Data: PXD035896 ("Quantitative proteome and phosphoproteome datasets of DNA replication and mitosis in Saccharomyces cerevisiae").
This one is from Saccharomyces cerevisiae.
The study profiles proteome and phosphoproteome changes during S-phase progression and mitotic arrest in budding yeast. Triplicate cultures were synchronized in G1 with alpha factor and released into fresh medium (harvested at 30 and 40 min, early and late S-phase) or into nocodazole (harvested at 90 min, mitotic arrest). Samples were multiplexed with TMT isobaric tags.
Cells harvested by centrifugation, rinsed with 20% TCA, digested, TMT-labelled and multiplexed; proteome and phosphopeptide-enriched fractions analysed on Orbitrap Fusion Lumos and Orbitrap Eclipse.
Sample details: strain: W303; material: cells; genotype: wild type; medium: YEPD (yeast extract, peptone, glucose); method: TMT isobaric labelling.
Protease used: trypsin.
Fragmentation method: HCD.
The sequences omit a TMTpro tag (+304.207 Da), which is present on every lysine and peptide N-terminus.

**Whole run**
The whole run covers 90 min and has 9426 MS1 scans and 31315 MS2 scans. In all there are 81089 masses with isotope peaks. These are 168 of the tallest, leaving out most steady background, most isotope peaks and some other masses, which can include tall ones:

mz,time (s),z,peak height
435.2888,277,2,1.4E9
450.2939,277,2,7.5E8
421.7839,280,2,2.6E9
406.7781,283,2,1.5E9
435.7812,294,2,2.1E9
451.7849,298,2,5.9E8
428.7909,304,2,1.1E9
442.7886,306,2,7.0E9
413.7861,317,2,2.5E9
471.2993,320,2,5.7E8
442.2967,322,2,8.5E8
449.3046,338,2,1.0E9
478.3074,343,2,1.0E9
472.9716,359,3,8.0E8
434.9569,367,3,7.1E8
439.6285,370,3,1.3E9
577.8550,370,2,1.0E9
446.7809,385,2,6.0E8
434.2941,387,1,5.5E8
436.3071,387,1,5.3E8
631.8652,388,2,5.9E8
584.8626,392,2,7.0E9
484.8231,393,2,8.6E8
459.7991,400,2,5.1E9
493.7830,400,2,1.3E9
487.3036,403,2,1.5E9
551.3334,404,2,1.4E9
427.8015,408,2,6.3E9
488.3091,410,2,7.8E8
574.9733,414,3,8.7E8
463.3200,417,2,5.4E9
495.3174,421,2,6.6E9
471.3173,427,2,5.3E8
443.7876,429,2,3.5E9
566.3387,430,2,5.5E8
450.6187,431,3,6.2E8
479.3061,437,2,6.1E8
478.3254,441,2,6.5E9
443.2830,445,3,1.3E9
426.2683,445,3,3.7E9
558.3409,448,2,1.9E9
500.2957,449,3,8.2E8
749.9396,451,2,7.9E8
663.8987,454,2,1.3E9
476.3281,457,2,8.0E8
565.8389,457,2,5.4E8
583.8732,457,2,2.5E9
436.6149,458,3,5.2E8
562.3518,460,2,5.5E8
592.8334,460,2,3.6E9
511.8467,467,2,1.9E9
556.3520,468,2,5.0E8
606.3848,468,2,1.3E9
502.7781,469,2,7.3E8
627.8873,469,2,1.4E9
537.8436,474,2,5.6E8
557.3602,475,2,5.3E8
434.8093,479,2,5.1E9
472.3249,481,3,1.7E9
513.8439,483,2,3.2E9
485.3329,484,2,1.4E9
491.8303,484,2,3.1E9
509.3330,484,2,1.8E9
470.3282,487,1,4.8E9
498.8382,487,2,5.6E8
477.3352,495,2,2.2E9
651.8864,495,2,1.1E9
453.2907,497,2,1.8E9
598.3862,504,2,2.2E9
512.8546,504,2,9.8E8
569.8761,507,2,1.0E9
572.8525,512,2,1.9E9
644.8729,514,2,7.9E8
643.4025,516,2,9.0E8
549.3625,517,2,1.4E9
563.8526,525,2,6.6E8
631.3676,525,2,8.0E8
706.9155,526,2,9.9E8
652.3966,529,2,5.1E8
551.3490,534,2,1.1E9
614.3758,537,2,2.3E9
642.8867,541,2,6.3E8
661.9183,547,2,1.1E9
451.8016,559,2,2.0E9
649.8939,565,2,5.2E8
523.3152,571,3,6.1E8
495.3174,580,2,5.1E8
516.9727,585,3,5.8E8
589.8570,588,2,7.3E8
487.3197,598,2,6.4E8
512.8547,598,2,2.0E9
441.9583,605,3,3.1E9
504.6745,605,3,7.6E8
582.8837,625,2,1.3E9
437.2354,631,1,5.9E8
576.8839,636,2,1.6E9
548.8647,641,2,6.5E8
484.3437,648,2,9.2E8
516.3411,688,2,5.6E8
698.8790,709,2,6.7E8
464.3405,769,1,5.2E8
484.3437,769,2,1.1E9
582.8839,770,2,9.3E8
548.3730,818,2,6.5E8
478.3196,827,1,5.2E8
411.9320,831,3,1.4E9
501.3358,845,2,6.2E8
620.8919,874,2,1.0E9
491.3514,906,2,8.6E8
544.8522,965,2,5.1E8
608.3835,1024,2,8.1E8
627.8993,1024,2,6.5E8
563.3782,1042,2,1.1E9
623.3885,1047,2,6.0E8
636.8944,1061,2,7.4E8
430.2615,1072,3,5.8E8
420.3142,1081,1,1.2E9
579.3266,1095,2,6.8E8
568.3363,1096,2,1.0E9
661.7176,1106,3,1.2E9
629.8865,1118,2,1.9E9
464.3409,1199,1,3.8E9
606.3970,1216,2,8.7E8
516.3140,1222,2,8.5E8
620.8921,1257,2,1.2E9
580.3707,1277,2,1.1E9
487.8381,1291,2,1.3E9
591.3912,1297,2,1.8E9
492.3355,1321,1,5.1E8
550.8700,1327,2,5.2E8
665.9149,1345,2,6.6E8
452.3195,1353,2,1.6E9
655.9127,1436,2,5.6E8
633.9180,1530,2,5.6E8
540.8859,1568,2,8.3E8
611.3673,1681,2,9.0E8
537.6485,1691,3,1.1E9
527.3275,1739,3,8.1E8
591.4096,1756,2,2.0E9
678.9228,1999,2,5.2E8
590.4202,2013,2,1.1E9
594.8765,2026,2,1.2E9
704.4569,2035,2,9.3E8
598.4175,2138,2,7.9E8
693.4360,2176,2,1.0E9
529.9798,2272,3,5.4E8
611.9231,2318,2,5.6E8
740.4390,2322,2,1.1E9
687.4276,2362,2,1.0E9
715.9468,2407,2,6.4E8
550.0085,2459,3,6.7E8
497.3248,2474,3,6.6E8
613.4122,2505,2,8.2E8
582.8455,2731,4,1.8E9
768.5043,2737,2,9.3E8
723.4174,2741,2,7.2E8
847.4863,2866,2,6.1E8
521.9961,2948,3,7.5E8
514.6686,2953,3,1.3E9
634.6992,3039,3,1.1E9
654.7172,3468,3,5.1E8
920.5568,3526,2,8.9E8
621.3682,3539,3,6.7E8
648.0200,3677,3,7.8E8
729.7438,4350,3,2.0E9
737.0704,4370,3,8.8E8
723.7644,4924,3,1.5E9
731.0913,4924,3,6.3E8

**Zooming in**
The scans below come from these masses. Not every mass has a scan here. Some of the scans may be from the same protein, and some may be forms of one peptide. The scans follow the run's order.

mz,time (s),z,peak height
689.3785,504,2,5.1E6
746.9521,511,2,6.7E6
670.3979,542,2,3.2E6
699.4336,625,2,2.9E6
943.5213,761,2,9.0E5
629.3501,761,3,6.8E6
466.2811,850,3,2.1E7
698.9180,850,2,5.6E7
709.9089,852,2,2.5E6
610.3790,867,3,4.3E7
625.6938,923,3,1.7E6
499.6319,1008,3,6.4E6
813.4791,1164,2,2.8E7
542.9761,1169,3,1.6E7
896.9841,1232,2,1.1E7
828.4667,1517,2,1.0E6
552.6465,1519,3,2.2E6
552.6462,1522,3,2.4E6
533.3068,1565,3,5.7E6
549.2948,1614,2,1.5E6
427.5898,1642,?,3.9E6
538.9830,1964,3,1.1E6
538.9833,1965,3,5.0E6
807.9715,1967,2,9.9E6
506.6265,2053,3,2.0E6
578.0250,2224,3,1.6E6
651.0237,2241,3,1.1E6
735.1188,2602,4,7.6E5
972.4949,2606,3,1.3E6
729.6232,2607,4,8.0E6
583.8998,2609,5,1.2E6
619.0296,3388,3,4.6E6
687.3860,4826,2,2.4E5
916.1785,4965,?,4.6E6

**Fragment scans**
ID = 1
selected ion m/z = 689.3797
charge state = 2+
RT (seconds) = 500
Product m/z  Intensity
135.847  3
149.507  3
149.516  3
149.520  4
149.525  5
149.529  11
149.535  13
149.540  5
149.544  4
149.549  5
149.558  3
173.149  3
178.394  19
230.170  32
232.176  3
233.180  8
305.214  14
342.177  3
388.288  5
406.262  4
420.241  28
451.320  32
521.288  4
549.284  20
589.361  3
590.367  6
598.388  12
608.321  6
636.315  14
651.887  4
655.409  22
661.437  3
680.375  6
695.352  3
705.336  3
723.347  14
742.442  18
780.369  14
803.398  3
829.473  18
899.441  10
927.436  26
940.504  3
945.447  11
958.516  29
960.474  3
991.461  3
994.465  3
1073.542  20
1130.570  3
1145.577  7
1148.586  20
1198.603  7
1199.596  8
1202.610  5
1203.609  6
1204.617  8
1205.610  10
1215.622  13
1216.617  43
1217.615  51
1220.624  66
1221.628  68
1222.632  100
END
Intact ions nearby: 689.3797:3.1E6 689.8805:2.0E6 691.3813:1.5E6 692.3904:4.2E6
Leading candidate: DESSGFK (confidence 99%)
Assignments: 305.214 whole tag | 420.241 b1 | 451.320 y1 | 521.288 a2 | 549.284 b2 | 598.388 y2 | 608.321 a3 | 636.315 b3 | 655.409 y3 | 680.375 parent-H2O++ | 695.352 a4 | 705.336 b4-H2O | 723.347 b4 | 742.442 y4 | 780.369 b5 | 829.473 y5 | 899.441 a6 | 927.436 b6 | 940.504 y6-H2O | 958.516 y6

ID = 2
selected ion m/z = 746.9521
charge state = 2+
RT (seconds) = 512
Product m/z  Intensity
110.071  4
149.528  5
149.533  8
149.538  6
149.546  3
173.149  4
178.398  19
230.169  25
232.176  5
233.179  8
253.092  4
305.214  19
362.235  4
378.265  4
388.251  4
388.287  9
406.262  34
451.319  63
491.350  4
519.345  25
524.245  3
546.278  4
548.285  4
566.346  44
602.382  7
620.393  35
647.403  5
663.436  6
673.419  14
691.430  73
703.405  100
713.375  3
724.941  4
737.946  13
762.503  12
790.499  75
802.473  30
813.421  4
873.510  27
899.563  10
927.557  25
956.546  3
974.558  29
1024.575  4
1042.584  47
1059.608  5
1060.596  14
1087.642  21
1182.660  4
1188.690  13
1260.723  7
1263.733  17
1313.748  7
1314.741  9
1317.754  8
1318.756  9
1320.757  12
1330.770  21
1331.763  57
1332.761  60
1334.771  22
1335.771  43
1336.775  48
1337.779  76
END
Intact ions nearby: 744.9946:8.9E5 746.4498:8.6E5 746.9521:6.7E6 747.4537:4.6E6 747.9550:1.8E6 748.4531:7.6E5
Leading candidate: TLTAVHDK (confidence 99%)
Assignments: 110.071 imm H | 253.092 HD internal | 305.214 whole tag | 378.265 a1 | 406.262 b1 | 451.319 y1 | 491.350 a2 | 519.345 b2 | 566.346 y2 | 602.382 b3-H2O | 620.393 b3 | 663.436 a4 | 673.419 b4-H2O | 691.430 b4 | 703.405 y3 | 737.946 parent-H2O++ | 762.503 a5 | 790.499 b5 | 802.473 y4 | 873.510 y5 | 899.563 a6 | 927.557 b6 | 956.546 y6-H2O | 974.558 y6 | 1024.575 b7-H2O | 1042.584 b7 | 1087.642 y7

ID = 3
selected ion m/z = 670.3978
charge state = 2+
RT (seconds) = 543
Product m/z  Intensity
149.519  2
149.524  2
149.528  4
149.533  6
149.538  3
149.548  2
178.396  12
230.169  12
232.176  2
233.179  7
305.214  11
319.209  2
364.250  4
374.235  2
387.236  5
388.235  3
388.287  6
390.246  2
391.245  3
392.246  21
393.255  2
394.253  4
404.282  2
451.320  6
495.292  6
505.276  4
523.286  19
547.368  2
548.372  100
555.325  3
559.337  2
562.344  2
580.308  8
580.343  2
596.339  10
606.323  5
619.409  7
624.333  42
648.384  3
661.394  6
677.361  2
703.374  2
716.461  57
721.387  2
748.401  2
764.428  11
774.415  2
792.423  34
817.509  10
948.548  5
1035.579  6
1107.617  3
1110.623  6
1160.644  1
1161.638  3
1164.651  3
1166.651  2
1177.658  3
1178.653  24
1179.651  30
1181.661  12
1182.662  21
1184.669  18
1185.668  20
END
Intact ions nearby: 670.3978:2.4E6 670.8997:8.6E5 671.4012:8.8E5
Leading candidate: unassigned

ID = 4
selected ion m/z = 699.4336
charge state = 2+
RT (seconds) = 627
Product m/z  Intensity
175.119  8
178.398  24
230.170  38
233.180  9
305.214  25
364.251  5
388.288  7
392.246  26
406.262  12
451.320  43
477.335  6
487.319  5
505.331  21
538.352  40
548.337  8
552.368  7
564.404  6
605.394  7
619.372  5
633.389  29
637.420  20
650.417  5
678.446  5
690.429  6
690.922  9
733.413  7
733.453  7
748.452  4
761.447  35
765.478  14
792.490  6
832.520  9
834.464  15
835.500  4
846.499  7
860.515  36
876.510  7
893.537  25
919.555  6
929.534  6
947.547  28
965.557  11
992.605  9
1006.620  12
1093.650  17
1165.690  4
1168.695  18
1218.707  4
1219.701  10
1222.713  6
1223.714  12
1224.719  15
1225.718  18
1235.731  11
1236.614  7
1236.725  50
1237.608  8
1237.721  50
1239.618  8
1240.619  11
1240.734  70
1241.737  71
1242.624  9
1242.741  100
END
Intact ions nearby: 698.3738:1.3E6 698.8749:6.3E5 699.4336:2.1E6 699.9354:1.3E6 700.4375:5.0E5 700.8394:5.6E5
Leading candidate: SLQQVSK (confidence 95%)
Assignments: 305.214 whole tag | 364.251 a1 | 392.246 b1 | 451.320 y1 | 477.335 a2 | 487.319 b2-H2O | 505.331 b2 | 538.352 y2 | 605.394 a3 | 633.389 b3 | 637.420 y3 | 690.429 parent-H2O++ | 690.922 parent-NH3++ | 733.453 a4 | 748.452 y4-NH3 | 761.447 b4 | 765.478 y4 | 832.520 a5 | 860.515 b5 | 876.510 y5-NH3 | 893.537 y5 | 919.555 a6 | 929.534 b6-H2O | 947.547 b6 | 1006.620 y6

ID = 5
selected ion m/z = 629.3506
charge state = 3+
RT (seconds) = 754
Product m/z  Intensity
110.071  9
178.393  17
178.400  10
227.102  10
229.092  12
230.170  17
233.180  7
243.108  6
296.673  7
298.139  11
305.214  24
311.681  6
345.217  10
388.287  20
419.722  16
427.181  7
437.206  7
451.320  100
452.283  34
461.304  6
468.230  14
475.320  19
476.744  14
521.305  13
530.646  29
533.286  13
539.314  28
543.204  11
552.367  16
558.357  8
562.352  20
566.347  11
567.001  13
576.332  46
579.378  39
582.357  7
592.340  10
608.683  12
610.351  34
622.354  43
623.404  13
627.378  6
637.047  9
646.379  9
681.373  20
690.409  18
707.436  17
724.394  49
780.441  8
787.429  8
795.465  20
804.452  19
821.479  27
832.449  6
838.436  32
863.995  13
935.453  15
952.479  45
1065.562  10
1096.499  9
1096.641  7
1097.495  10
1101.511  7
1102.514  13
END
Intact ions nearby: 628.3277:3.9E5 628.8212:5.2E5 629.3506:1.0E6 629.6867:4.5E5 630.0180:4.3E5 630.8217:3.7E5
Leading candidate: FSANNNLNQQK (confidence 99%)
Assignments: 229.092 NN internal | 243.108 NQ internal | 305.214 whole tag | 451.320 y1 | 452.283 b1 | 521.305 b2-H2O | 539.314 b2 | 562.352 y2-NH3 | 579.378 y2 | 582.357 a3 | 592.340 b3-H2O | 610.351 b3 | 690.409 y3-NH3 | 707.436 y3 | 724.394 b4 | 804.452 y4-NH3 | 821.479 y4 | 838.436 b5 | 935.453 b6-NH3 | 952.479 b6 | 1065.562 b7

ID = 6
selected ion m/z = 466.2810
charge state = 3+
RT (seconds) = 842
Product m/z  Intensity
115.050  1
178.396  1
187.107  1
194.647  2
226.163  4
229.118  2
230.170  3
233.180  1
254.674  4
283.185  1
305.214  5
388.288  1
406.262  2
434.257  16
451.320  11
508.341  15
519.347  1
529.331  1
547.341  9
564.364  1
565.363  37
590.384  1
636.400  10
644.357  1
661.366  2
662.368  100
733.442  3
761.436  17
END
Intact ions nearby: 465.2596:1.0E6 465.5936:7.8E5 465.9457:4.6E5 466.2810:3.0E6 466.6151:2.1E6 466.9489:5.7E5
Leading candidate: EIDVAGGK (confidence 99%)
Assignments: 115.050 GG internal | 226.163 y1++ | 229.118 ID internal | 254.674 y2++ | 283.185 y3++ | 305.214 whole tag | 406.262 a1 | 434.257 b1 | 451.320 y1 | 508.341 y2 | 519.347 a2 | 529.331 b2-H2O | 547.341 b2 | 565.363 y3 | 636.400 y4 | 644.357 b3-H2O | 662.368 b3 | 733.442 a4 | 761.436 b4

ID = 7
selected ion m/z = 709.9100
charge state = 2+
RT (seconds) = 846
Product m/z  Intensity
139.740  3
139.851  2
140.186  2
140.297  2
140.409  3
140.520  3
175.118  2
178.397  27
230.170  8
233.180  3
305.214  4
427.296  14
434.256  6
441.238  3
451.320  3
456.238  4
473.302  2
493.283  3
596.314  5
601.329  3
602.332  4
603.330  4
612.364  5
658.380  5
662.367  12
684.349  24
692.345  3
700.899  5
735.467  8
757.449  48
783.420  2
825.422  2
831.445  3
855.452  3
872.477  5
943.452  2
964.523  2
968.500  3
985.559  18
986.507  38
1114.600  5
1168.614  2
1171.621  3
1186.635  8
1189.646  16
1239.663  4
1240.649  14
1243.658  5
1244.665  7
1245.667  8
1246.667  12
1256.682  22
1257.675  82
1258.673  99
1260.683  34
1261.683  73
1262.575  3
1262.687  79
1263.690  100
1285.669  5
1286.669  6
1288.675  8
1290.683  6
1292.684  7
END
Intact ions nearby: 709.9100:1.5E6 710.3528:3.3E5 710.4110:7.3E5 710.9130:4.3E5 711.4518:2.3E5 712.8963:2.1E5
Leading candidate: EIDVAGGK plus a sodium ion in place of a proton (+21.982 Da), site not determined (confidence 40%); or another sequence or form (confidence 60%)
Assignments: 305.214 whole tag | 434.256 b1 | 451.320 y1 | 493.283 y7++ | 684.349 b3 | 700.899 parent-H2O++ | 735.467 y5 | 783.420 b4 | 855.452 y6-NH3 | 872.477 y6 | 968.500 b7 | 985.559 y7

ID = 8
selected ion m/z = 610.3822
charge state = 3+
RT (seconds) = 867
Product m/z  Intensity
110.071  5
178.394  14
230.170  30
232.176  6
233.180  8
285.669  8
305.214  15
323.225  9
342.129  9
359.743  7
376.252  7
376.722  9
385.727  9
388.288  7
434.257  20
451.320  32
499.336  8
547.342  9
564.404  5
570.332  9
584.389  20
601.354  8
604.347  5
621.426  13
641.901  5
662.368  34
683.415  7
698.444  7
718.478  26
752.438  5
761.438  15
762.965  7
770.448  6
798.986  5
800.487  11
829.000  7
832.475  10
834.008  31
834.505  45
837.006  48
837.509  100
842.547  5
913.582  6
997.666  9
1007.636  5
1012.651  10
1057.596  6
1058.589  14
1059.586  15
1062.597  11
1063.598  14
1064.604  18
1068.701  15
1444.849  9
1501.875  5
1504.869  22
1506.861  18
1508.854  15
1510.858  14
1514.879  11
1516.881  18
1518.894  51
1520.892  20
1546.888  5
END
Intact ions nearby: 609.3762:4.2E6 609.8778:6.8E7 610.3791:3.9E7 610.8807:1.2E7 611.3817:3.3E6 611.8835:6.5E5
Compared with scan 6, this peptide measures about 432.30 Da heavier. Recurring here: scan 6's b1, b2, b3, b4 and y1. Moved by the same mass, divided by the ion's charge: that scan's y3 to 997.666 (y4 here), y3++ to 499.336 (y4++ here), y4 to 1068.701 (y5 here).
Leading candidate: EIDVAGGKK (confidence 99%)
Assignments: 305.214 whole tag | 434.257 b1 | 451.320 y1 | 499.336 y4++ | 547.342 b2 | 584.389 y6++ | 641.901 y7++ | 662.368 b3 | 698.444 y8++ | 761.438 b4 | 832.475 b5 | 997.666 y4 | 1068.701 y5

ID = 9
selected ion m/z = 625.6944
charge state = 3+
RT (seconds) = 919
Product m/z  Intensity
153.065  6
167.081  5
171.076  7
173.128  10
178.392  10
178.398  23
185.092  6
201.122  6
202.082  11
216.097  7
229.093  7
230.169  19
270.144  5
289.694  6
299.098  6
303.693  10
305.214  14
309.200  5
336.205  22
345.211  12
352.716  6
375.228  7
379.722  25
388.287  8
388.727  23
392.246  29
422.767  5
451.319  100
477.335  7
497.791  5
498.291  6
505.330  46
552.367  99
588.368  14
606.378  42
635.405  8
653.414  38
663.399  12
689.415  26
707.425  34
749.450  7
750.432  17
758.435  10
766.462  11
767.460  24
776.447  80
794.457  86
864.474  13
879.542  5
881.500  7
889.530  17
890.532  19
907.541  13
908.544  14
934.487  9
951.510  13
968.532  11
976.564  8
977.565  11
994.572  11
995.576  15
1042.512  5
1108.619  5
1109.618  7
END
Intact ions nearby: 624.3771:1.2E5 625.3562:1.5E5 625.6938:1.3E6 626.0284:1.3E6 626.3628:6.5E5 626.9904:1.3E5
Leading candidate: SITTSISNNTTK (confidence 99%)
Assignments: 173.128 SI-CO internal | 201.122 SI internal | 202.082 SN internal | 216.097 NT internal | 229.093 NN internal | 305.214 whole tag | 375.228 y4-H2O++ | 392.246 b1 | 451.319 y1 | 477.335 a2 | 505.330 b2 | 552.367 y2 | 588.368 b3-H2O | 606.378 b3 | 635.405 y3-H2O | 653.414 y3 | 689.415 b4-H2O | 707.425 b4 | 749.450 y4-H2O | 750.432 y4-NH3 | 766.462 a5 | 767.460 y4 | 776.447 b5-H2O | 794.457 b5 | 864.474 y5-NH3 | 879.542 a6 | 881.500 y5 | 889.530 b6-H2O | 907.541 b6 | 908.544 b6 13C | 951.510 y6-NH3 | 968.532 y6 | 976.564 b7-H2O | 994.572 b7 | 1108.619 b8 | 1109.618 b8 13C

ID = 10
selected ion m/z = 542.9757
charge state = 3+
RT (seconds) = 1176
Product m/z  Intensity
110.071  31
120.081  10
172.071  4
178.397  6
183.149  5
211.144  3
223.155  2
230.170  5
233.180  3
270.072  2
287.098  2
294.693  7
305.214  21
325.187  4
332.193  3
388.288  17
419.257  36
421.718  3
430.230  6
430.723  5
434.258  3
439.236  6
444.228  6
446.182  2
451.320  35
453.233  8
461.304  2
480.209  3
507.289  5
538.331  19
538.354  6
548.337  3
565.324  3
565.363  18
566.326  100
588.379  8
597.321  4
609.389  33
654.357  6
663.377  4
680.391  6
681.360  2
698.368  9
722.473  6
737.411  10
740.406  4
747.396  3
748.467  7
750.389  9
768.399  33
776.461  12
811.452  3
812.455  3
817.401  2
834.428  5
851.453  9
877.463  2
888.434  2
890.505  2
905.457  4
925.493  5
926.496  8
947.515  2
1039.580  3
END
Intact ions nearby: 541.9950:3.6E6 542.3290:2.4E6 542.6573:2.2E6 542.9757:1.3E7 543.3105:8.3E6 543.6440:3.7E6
Leading candidate: NFPLNGDNK (confidence 99%)
Assignments: 120.081 imm F | 172.071 NG internal | 183.149 PL-CO internal | 211.144 PL internal | 287.098 NGD internal | 305.214 whole tag | 325.187 PLN internal | 419.257 b1 | 451.320 y1 | 538.331 a2 | 548.337 y2-NH3 | 565.363 y2 | 566.326 b2 | 663.377 b3 | 680.391 y3 | 737.411 y4 | 748.467 a4 | 776.461 b4 | 834.428 y5-NH3 | 851.453 y5 | 890.505 b5

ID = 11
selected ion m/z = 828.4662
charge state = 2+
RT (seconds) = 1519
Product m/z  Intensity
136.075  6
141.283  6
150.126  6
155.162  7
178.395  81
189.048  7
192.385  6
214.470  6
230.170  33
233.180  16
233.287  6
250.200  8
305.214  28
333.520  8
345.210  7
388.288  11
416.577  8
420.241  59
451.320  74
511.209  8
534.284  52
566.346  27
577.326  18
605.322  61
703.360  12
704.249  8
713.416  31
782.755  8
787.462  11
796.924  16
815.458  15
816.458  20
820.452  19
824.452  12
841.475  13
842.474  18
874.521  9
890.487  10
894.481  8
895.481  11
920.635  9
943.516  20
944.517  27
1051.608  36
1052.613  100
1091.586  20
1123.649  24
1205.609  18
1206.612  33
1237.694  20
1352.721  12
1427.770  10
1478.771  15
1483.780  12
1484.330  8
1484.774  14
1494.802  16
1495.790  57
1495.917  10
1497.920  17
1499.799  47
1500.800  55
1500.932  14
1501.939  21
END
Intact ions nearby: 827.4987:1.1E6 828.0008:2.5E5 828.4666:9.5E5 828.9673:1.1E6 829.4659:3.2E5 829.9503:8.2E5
Leading candidate: DNAPLQFDK (confidence 99%)
Assignments: 305.214 whole tag | 420.241 b1 | 451.320 y1 | 534.284 b2 | 566.346 y2 | 577.326 a3 | 605.322 b3 | 713.416 y3 | 787.462 a5 | 815.458 b5 | 824.452 y4-NH3 | 841.475 y4 | 943.516 b6 | 1051.608 y6 | 1205.609 b8

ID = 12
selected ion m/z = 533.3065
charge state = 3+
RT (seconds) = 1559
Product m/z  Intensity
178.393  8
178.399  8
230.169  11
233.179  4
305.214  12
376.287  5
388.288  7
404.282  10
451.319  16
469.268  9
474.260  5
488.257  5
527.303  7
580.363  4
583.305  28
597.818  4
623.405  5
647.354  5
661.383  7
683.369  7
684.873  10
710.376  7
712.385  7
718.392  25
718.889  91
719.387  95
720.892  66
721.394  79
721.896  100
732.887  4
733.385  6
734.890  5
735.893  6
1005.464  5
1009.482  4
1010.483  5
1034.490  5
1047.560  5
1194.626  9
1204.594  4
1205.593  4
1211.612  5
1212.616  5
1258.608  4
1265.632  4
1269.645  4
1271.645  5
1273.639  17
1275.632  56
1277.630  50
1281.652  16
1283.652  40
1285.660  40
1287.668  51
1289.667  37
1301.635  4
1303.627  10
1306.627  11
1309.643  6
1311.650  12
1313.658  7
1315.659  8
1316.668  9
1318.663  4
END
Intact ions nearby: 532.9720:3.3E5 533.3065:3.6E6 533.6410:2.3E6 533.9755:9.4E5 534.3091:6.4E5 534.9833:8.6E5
Leading candidate: not identified

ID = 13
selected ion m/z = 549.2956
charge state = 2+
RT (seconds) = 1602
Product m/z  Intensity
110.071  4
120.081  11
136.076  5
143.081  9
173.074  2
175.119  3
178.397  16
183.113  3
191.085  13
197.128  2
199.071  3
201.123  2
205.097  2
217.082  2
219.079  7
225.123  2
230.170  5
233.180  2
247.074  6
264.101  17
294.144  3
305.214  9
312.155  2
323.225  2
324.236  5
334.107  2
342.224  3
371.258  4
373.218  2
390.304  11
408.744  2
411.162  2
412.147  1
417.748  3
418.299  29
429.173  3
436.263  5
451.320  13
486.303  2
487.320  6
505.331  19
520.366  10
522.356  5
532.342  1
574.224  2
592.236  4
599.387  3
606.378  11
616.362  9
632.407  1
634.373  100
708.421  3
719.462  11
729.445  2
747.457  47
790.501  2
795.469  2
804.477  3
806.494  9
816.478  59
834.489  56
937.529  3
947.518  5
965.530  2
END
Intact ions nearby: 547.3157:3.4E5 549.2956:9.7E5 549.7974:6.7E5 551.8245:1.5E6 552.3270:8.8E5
Leading candidate: ISELSMN (confidence 98%)
Assignments: 183.113 LS-H2O internal | 191.085 SM-CO internal | 199.071 SE-H2O internal | 201.123 LS internal | 217.082 SE internal | 219.079 SM internal | 247.074 y2-NH3 | 264.101 y2 | 305.214 whole tag | 334.107 y3-NH3 | 390.304 a1 | 418.299 b1 | 487.320 b2-H2O | 505.331 b2 | 606.378 a3 | 616.362 b3-H2O | 634.373 b3 | 719.462 a4 | 729.445 b4-H2O | 747.457 b4 | 806.494 a5 | 816.478 b5-H2O | 834.489 b5 | 937.529 a6 | 947.518 b6-H2O | 965.530 b6

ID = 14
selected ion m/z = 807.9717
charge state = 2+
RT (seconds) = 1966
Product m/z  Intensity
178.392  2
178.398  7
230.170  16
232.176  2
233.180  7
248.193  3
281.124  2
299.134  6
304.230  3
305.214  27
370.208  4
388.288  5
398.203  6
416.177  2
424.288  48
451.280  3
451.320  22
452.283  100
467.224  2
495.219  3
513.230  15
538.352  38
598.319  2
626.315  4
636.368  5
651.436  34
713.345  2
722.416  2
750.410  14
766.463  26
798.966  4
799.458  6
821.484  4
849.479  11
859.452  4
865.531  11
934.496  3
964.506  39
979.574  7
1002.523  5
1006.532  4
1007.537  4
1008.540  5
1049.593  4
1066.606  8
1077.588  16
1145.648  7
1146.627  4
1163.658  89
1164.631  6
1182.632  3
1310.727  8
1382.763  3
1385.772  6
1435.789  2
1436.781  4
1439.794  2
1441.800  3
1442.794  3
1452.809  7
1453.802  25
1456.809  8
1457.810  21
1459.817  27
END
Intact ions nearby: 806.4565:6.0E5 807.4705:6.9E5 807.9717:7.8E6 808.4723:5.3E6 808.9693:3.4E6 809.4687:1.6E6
Leading candidate: FPSNVDISK (confidence 99%)
Assignments: 281.124 PSN-H2O internal | 299.134 PSN internal | 305.214 whole tag | 398.203 PSNV internal | 416.177 SNVD internal | 424.288 a1 | 451.320 y1 | 452.283 b1 | 513.230 PSNVD internal | 538.352 y2 | 626.315 PSNVDI internal | 636.368 b3 | 651.436 y3 | 722.416 a4 | 750.410 b4 | 766.463 y4 | 798.966 parent-H2O++ | 799.458 parent-NH3++ | 821.484 a5 | 849.479 b5 | 865.531 y5 | 964.506 b6 | 979.574 y6 | 1049.593 a7 | 1066.606 y7 | 1077.588 b7 | 1145.648 y8-H2O | 1163.658 y8 | 1164.631 b8

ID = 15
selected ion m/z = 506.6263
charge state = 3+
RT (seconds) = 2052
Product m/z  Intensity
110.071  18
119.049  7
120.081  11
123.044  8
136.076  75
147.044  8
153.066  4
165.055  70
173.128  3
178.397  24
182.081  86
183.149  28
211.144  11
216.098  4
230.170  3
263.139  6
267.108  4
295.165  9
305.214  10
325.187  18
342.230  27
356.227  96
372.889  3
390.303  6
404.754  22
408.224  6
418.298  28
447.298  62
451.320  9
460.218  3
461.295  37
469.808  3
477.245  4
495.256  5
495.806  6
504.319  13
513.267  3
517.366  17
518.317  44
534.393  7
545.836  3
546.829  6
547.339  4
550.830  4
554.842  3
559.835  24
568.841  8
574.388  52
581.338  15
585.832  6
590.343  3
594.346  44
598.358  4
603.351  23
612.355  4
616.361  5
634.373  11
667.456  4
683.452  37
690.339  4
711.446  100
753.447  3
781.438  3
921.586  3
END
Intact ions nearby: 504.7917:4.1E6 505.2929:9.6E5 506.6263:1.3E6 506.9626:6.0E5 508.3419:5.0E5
Leading candidate: LVGHPINTSLY (confidence 99%)
Assignments: 110.071 imm H | 136.076 imm Y | 182.081 y1 | 183.149 PI-CO internal | 211.144 PI internal | 216.098 NT internal | 295.165 y2 | 305.214 whole tag | 325.187 PIN internal | 356.227 b4++ | 390.303 a1 | 404.754 b5++ | 418.298 b1 | 461.295 b6++ | 513.267 PINTS internal | 517.366 b2 | 518.317 b7++ | 559.835 b8-H2O++ | 568.841 b8++ | 574.388 b3 | 603.351 b9-H2O++ | 612.355 b9++ | 683.452 a4 | 711.446 b4 | 921.586 b6

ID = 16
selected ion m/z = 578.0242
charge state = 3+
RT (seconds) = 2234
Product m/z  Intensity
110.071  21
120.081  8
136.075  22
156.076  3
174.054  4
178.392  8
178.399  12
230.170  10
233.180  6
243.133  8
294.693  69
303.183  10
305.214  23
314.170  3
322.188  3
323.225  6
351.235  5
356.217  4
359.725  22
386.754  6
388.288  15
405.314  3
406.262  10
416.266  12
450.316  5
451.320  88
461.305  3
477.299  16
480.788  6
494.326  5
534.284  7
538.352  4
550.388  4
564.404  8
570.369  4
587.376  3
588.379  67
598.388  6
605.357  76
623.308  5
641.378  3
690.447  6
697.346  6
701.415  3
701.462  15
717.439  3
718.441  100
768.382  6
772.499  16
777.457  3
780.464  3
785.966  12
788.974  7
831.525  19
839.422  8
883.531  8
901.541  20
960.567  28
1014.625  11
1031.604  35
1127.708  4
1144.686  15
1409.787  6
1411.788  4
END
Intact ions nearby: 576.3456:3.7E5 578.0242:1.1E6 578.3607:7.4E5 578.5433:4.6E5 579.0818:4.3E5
Leading candidate: TAQLIEALHK (confidence 99%)
Assignments: 110.071 imm H | 243.133 IE internal | 294.693 y2++ | 305.214 whole tag | 314.170 IEA internal | 322.188 ALH internal | 351.235 y3++ | 356.217 LIE internal | 386.754 y4++ | 406.262 b1 | 451.320 y1 | 477.299 b2 | 570.369 y2-H2O | 588.379 y2 | 605.357 b3 | 641.378 b9++ | 690.447 a4 | 701.415 b4-NH3 | 701.462 y3 | 718.441 b4 | 772.499 y4 | 831.525 b5 | 883.531 y5-H2O | 901.541 y5 | 960.567 b6 | 1014.625 y6 | 1031.604 b7 | 1127.708 y7 | 1144.686 b8

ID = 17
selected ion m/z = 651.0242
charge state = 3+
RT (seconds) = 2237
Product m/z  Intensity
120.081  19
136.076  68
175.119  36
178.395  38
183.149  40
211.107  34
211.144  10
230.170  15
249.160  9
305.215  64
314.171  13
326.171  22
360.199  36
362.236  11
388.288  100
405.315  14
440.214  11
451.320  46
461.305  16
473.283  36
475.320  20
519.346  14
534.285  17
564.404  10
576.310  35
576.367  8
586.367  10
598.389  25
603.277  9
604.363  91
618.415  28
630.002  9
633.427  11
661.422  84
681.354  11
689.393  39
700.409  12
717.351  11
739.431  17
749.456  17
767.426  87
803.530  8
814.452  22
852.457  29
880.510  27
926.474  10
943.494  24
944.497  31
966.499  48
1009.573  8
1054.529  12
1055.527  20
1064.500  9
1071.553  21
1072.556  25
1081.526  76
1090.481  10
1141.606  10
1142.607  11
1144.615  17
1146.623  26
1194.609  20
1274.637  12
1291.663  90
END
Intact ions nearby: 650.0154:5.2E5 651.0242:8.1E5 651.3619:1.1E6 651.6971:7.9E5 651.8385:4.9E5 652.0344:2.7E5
Leading candidate: GIEYLQENNIIGQR (confidence 99%)
Assignments: 136.076 imm Y | 175.119 y1 | 305.215 whole tag | 360.199 y3 | 362.236 b1 | 473.283 y4 | 475.320 b2 | 576.367 a3 | 586.367 y5 | 604.363 b3 | 700.409 y6 | 739.431 a4 | 767.426 b4 | 814.452 y7 | 880.510 b5 | 926.474 y8-NH3 | 943.494 y8 | 1054.529 y9-NH3 | 1071.553 y9 | 1072.556 y9 13C

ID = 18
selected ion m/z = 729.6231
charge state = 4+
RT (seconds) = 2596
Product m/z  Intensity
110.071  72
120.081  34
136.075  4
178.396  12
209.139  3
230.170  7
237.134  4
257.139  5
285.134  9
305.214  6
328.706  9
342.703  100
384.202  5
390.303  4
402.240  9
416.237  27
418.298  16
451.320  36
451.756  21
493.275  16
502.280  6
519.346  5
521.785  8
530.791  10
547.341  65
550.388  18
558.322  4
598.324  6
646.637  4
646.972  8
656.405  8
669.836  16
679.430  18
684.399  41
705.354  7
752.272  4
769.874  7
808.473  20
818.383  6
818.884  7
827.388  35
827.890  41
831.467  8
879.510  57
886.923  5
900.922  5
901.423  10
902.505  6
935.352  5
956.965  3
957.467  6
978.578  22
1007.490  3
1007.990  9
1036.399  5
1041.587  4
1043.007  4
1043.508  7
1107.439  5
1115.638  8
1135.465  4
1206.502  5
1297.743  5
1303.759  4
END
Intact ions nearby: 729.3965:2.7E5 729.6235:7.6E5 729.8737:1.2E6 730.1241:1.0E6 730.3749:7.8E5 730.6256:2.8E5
Leading candidate: LEHFATGYDAEDFHVAEEVK (confidence 99%)
Assignments: 110.071 imm H | 120.081 imm F | 136.075 imm Y | 209.139 HV-CO internal | 237.134 HV internal | 257.139 HF-CO internal | 285.134 HF internal | 305.214 whole tag | 342.703 b3++ | 384.202 FHV internal | 390.303 a1 | 416.237 b4++ | 418.298 b1 | 451.320 y1 | 451.756 b5++ | 493.275 b6-H2O++ | 502.280 b6++ | 519.346 a2 | 521.785 b7-H2O++ | 530.791 b7++ | 547.341 b2 | 550.388 y2 | 558.322 y7++ | 646.637 b14+++ | 656.405 a3 | 669.836 b9++ | 679.430 y3 | 684.399 b3 | 705.354 b10++ | 769.874 b11++ | 808.473 y4 | 818.383 b12-H2O++ | 818.884 b12-H2O++ 13C | 827.388 b12++ | 827.890 b12++ 13C | 831.467 b4 | 879.510 y5 | 900.922 b13++ | 901.423 b13++ 13C | 902.505 b5 | 956.965 y14++ | 957.467 y14++ 13C | 978.578 y6 | 1007.490 y15++ | 1043.007 y16++ | 1043.508 y16++ 13C | 1115.638 y7

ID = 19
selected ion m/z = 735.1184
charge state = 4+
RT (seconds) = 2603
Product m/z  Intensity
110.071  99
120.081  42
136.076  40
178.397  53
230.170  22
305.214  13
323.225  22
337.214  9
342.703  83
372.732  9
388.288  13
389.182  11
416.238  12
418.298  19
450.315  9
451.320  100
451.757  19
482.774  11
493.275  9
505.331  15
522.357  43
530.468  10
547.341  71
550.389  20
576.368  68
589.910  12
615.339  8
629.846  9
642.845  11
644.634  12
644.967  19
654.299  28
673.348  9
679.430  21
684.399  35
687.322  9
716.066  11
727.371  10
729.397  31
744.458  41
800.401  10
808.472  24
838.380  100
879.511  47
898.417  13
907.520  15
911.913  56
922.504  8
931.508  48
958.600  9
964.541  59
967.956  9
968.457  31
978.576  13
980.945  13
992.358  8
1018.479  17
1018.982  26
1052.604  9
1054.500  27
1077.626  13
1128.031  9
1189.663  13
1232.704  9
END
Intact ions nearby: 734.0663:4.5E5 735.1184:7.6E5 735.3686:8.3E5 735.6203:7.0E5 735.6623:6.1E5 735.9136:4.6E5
Compared with scan 18, this peptide measures about 21.98 Da heavier. Recurring here: scan 18's b4++, b5++, y1, y2, y3, y4, y5 and y6. Moved by the same mass, divided by the ion's charge: scan 18's b12++ to 838.380, b13++ to 911.913, y14++ to 967.956, y15++ to 1018.479.
Leading candidate: LEHFATGYDAEDFHVAEEVK with a sodium ion in place of a proton (+21.982 Da); the site is not settled (confidence 90%)
Assignments: 110.071 imm H | 120.081 imm F | 136.076 imm Y | 305.214 whole tag | 342.703 b3++ | 416.238 b4++ | 418.298 b1 | 451.320 y1 | 451.757 b5++ | 493.275 b6-H2O++ | 547.341 b2 | 550.389 y2 | 679.430 y3 | 684.399 b3 | 800.401 y11++ | 808.472 y4 | 838.380 b12++ | 879.511 y5 | 911.913 b13++ | 967.956 y14++ | 978.576 y6 | 1018.479 y15++ | 1018.982 y15++ 13C

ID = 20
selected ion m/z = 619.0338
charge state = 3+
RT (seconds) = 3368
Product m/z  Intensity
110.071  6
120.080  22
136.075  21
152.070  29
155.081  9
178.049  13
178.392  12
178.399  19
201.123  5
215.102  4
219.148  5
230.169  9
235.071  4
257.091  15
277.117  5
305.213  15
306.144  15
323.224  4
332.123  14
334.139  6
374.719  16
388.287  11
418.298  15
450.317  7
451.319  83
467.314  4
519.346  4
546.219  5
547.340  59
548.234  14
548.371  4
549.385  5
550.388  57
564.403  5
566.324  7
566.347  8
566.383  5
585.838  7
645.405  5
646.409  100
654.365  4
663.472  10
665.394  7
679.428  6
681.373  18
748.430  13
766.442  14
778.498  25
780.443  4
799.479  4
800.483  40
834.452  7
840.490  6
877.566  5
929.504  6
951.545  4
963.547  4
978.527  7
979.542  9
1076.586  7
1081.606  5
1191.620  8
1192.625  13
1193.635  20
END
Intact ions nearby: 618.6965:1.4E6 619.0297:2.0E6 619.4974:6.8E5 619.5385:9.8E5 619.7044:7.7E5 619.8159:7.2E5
Leading candidate: no peptide assigned
Some peaks fit a peptide that may have been co-isolated: FNVTYFVDDK, 3+, precursor 619.34. Ions: 451.319 y1 | 566.324 b2 | 566.347 y2 | 665.394 b3 | 681.373 y3 | 766.442 b4 | 780.443 y4 | 929.504 b5 | 1191.620 y7

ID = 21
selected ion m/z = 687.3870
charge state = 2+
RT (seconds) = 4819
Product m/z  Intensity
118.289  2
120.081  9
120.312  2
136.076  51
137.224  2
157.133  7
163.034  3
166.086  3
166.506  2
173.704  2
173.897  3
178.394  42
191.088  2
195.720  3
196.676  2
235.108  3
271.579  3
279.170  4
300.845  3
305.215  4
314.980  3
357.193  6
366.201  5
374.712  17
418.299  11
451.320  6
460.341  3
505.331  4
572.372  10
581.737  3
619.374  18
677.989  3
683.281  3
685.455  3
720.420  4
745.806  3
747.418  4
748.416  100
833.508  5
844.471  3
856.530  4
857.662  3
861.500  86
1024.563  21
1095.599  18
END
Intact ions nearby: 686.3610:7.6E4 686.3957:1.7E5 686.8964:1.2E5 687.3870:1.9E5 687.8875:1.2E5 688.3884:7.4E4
Leading candidate: LSNELYAIF (confidence 99%)
Assignments: 120.081 imm F | 136.076 imm Y | 166.086 y1 | 235.108 YA internal | 279.170 y2 | 305.215 whole tag | 418.299 b1 | 505.331 b2 | 619.374 b3 | 720.420 a4 | 748.416 b4 | 833.508 a5 | 844.471 b5-NH3 | 861.500 b5 | 1024.563 b6 | 1095.599 b7

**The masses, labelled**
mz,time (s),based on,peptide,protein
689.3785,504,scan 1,DESSGFK,YDR239C
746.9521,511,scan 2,TLTAVHDK,RPS7A (or a close relative)
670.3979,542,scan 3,unknown,-
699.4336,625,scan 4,SLQQVSK,YDR239C
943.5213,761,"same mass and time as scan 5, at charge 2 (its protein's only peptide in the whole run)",FSANNNLNQQK,YBL081W (rests on one peptide)
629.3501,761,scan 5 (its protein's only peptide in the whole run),FSANNNLNQQK,YBL081W (rests on one peptide)
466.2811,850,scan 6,EIDVAGGK,RPS7A
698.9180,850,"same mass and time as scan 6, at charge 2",EIDVAGGK,RPS7A
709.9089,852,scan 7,"EIDVAGGK, carrying a sodium ion in place of a proton (+21.982 Da) at an undetermined site (only a guess)","RPS7A, if the peptide is right"
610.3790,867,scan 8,EIDVAGGKK,RPS7A
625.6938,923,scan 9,SITTSISNNTTK,YDR239C
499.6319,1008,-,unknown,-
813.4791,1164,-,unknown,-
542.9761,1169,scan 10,NFPLNGDNK,RPA34
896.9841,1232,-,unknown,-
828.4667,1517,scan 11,DNAPLQFDK,RPA34
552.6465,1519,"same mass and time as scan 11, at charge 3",DNAPLQFDK,RPA34
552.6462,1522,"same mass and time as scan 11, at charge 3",DNAPLQFDK,RPA34
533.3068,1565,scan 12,unknown,-
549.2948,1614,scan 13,ISELSMN,MRPL49
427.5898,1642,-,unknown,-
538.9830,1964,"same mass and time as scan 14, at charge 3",FPSNVDISK,RPA34
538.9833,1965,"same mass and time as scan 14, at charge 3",FPSNVDISK,RPA34
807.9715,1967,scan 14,FPSNVDISK,RPA34
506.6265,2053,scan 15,LVGHPINTSLY,MRPL49
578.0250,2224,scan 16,TAQLIEALHK,NCL1
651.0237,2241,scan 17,GIEYLQENNIIGQR,YDR239C
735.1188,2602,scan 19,LEHFATGYDAEDFHVAEEVK with a sodium ion in place of a proton (+21.982 Da) (unlocalised),RPA34
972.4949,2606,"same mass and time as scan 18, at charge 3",LEHFATGYDAEDFHVAEEVK,RPA34
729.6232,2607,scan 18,LEHFATGYDAEDFHVAEEVK,RPA34
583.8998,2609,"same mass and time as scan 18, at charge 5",LEHFATGYDAEDFHVAEEVK,RPA34
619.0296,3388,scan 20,unknown,-
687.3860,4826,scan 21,LSNELYAIF,MRPL49
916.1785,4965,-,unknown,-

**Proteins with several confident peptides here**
- Scans 1, 4, 9 and 17: 4 peptides of Uncharacterized protein YDR239C (YDR239C, Q03780). These scans cover residues 116-129, 160-171 and 313-326 of its 787 residues.
- Scans 2, 6 and 8: 3 peptides of Small ribosomal subunit protein eS7A (RPS7A, P26786). These scans cover residues 48-56 and 117-124 of its 190 residues. 1 of the peptides could also come from a close relative. Scan 7 may belong here too.
- Scans 10, 11, 14, 18 and 19: 4 peptides of DNA-directed RNA polymerase I subunit RPA34 (RPA34, P47006). These scans cover residues 37-45, 58-66, 127-135 and 168-187 of its 233 residues.
- Scans 13, 15 and 21: 3 peptides of Large ribosomal subunit protein bL21m (MRPL49, P40858). These scans cover residues 51-59, 104-114 and 155-161 of its 161 residues.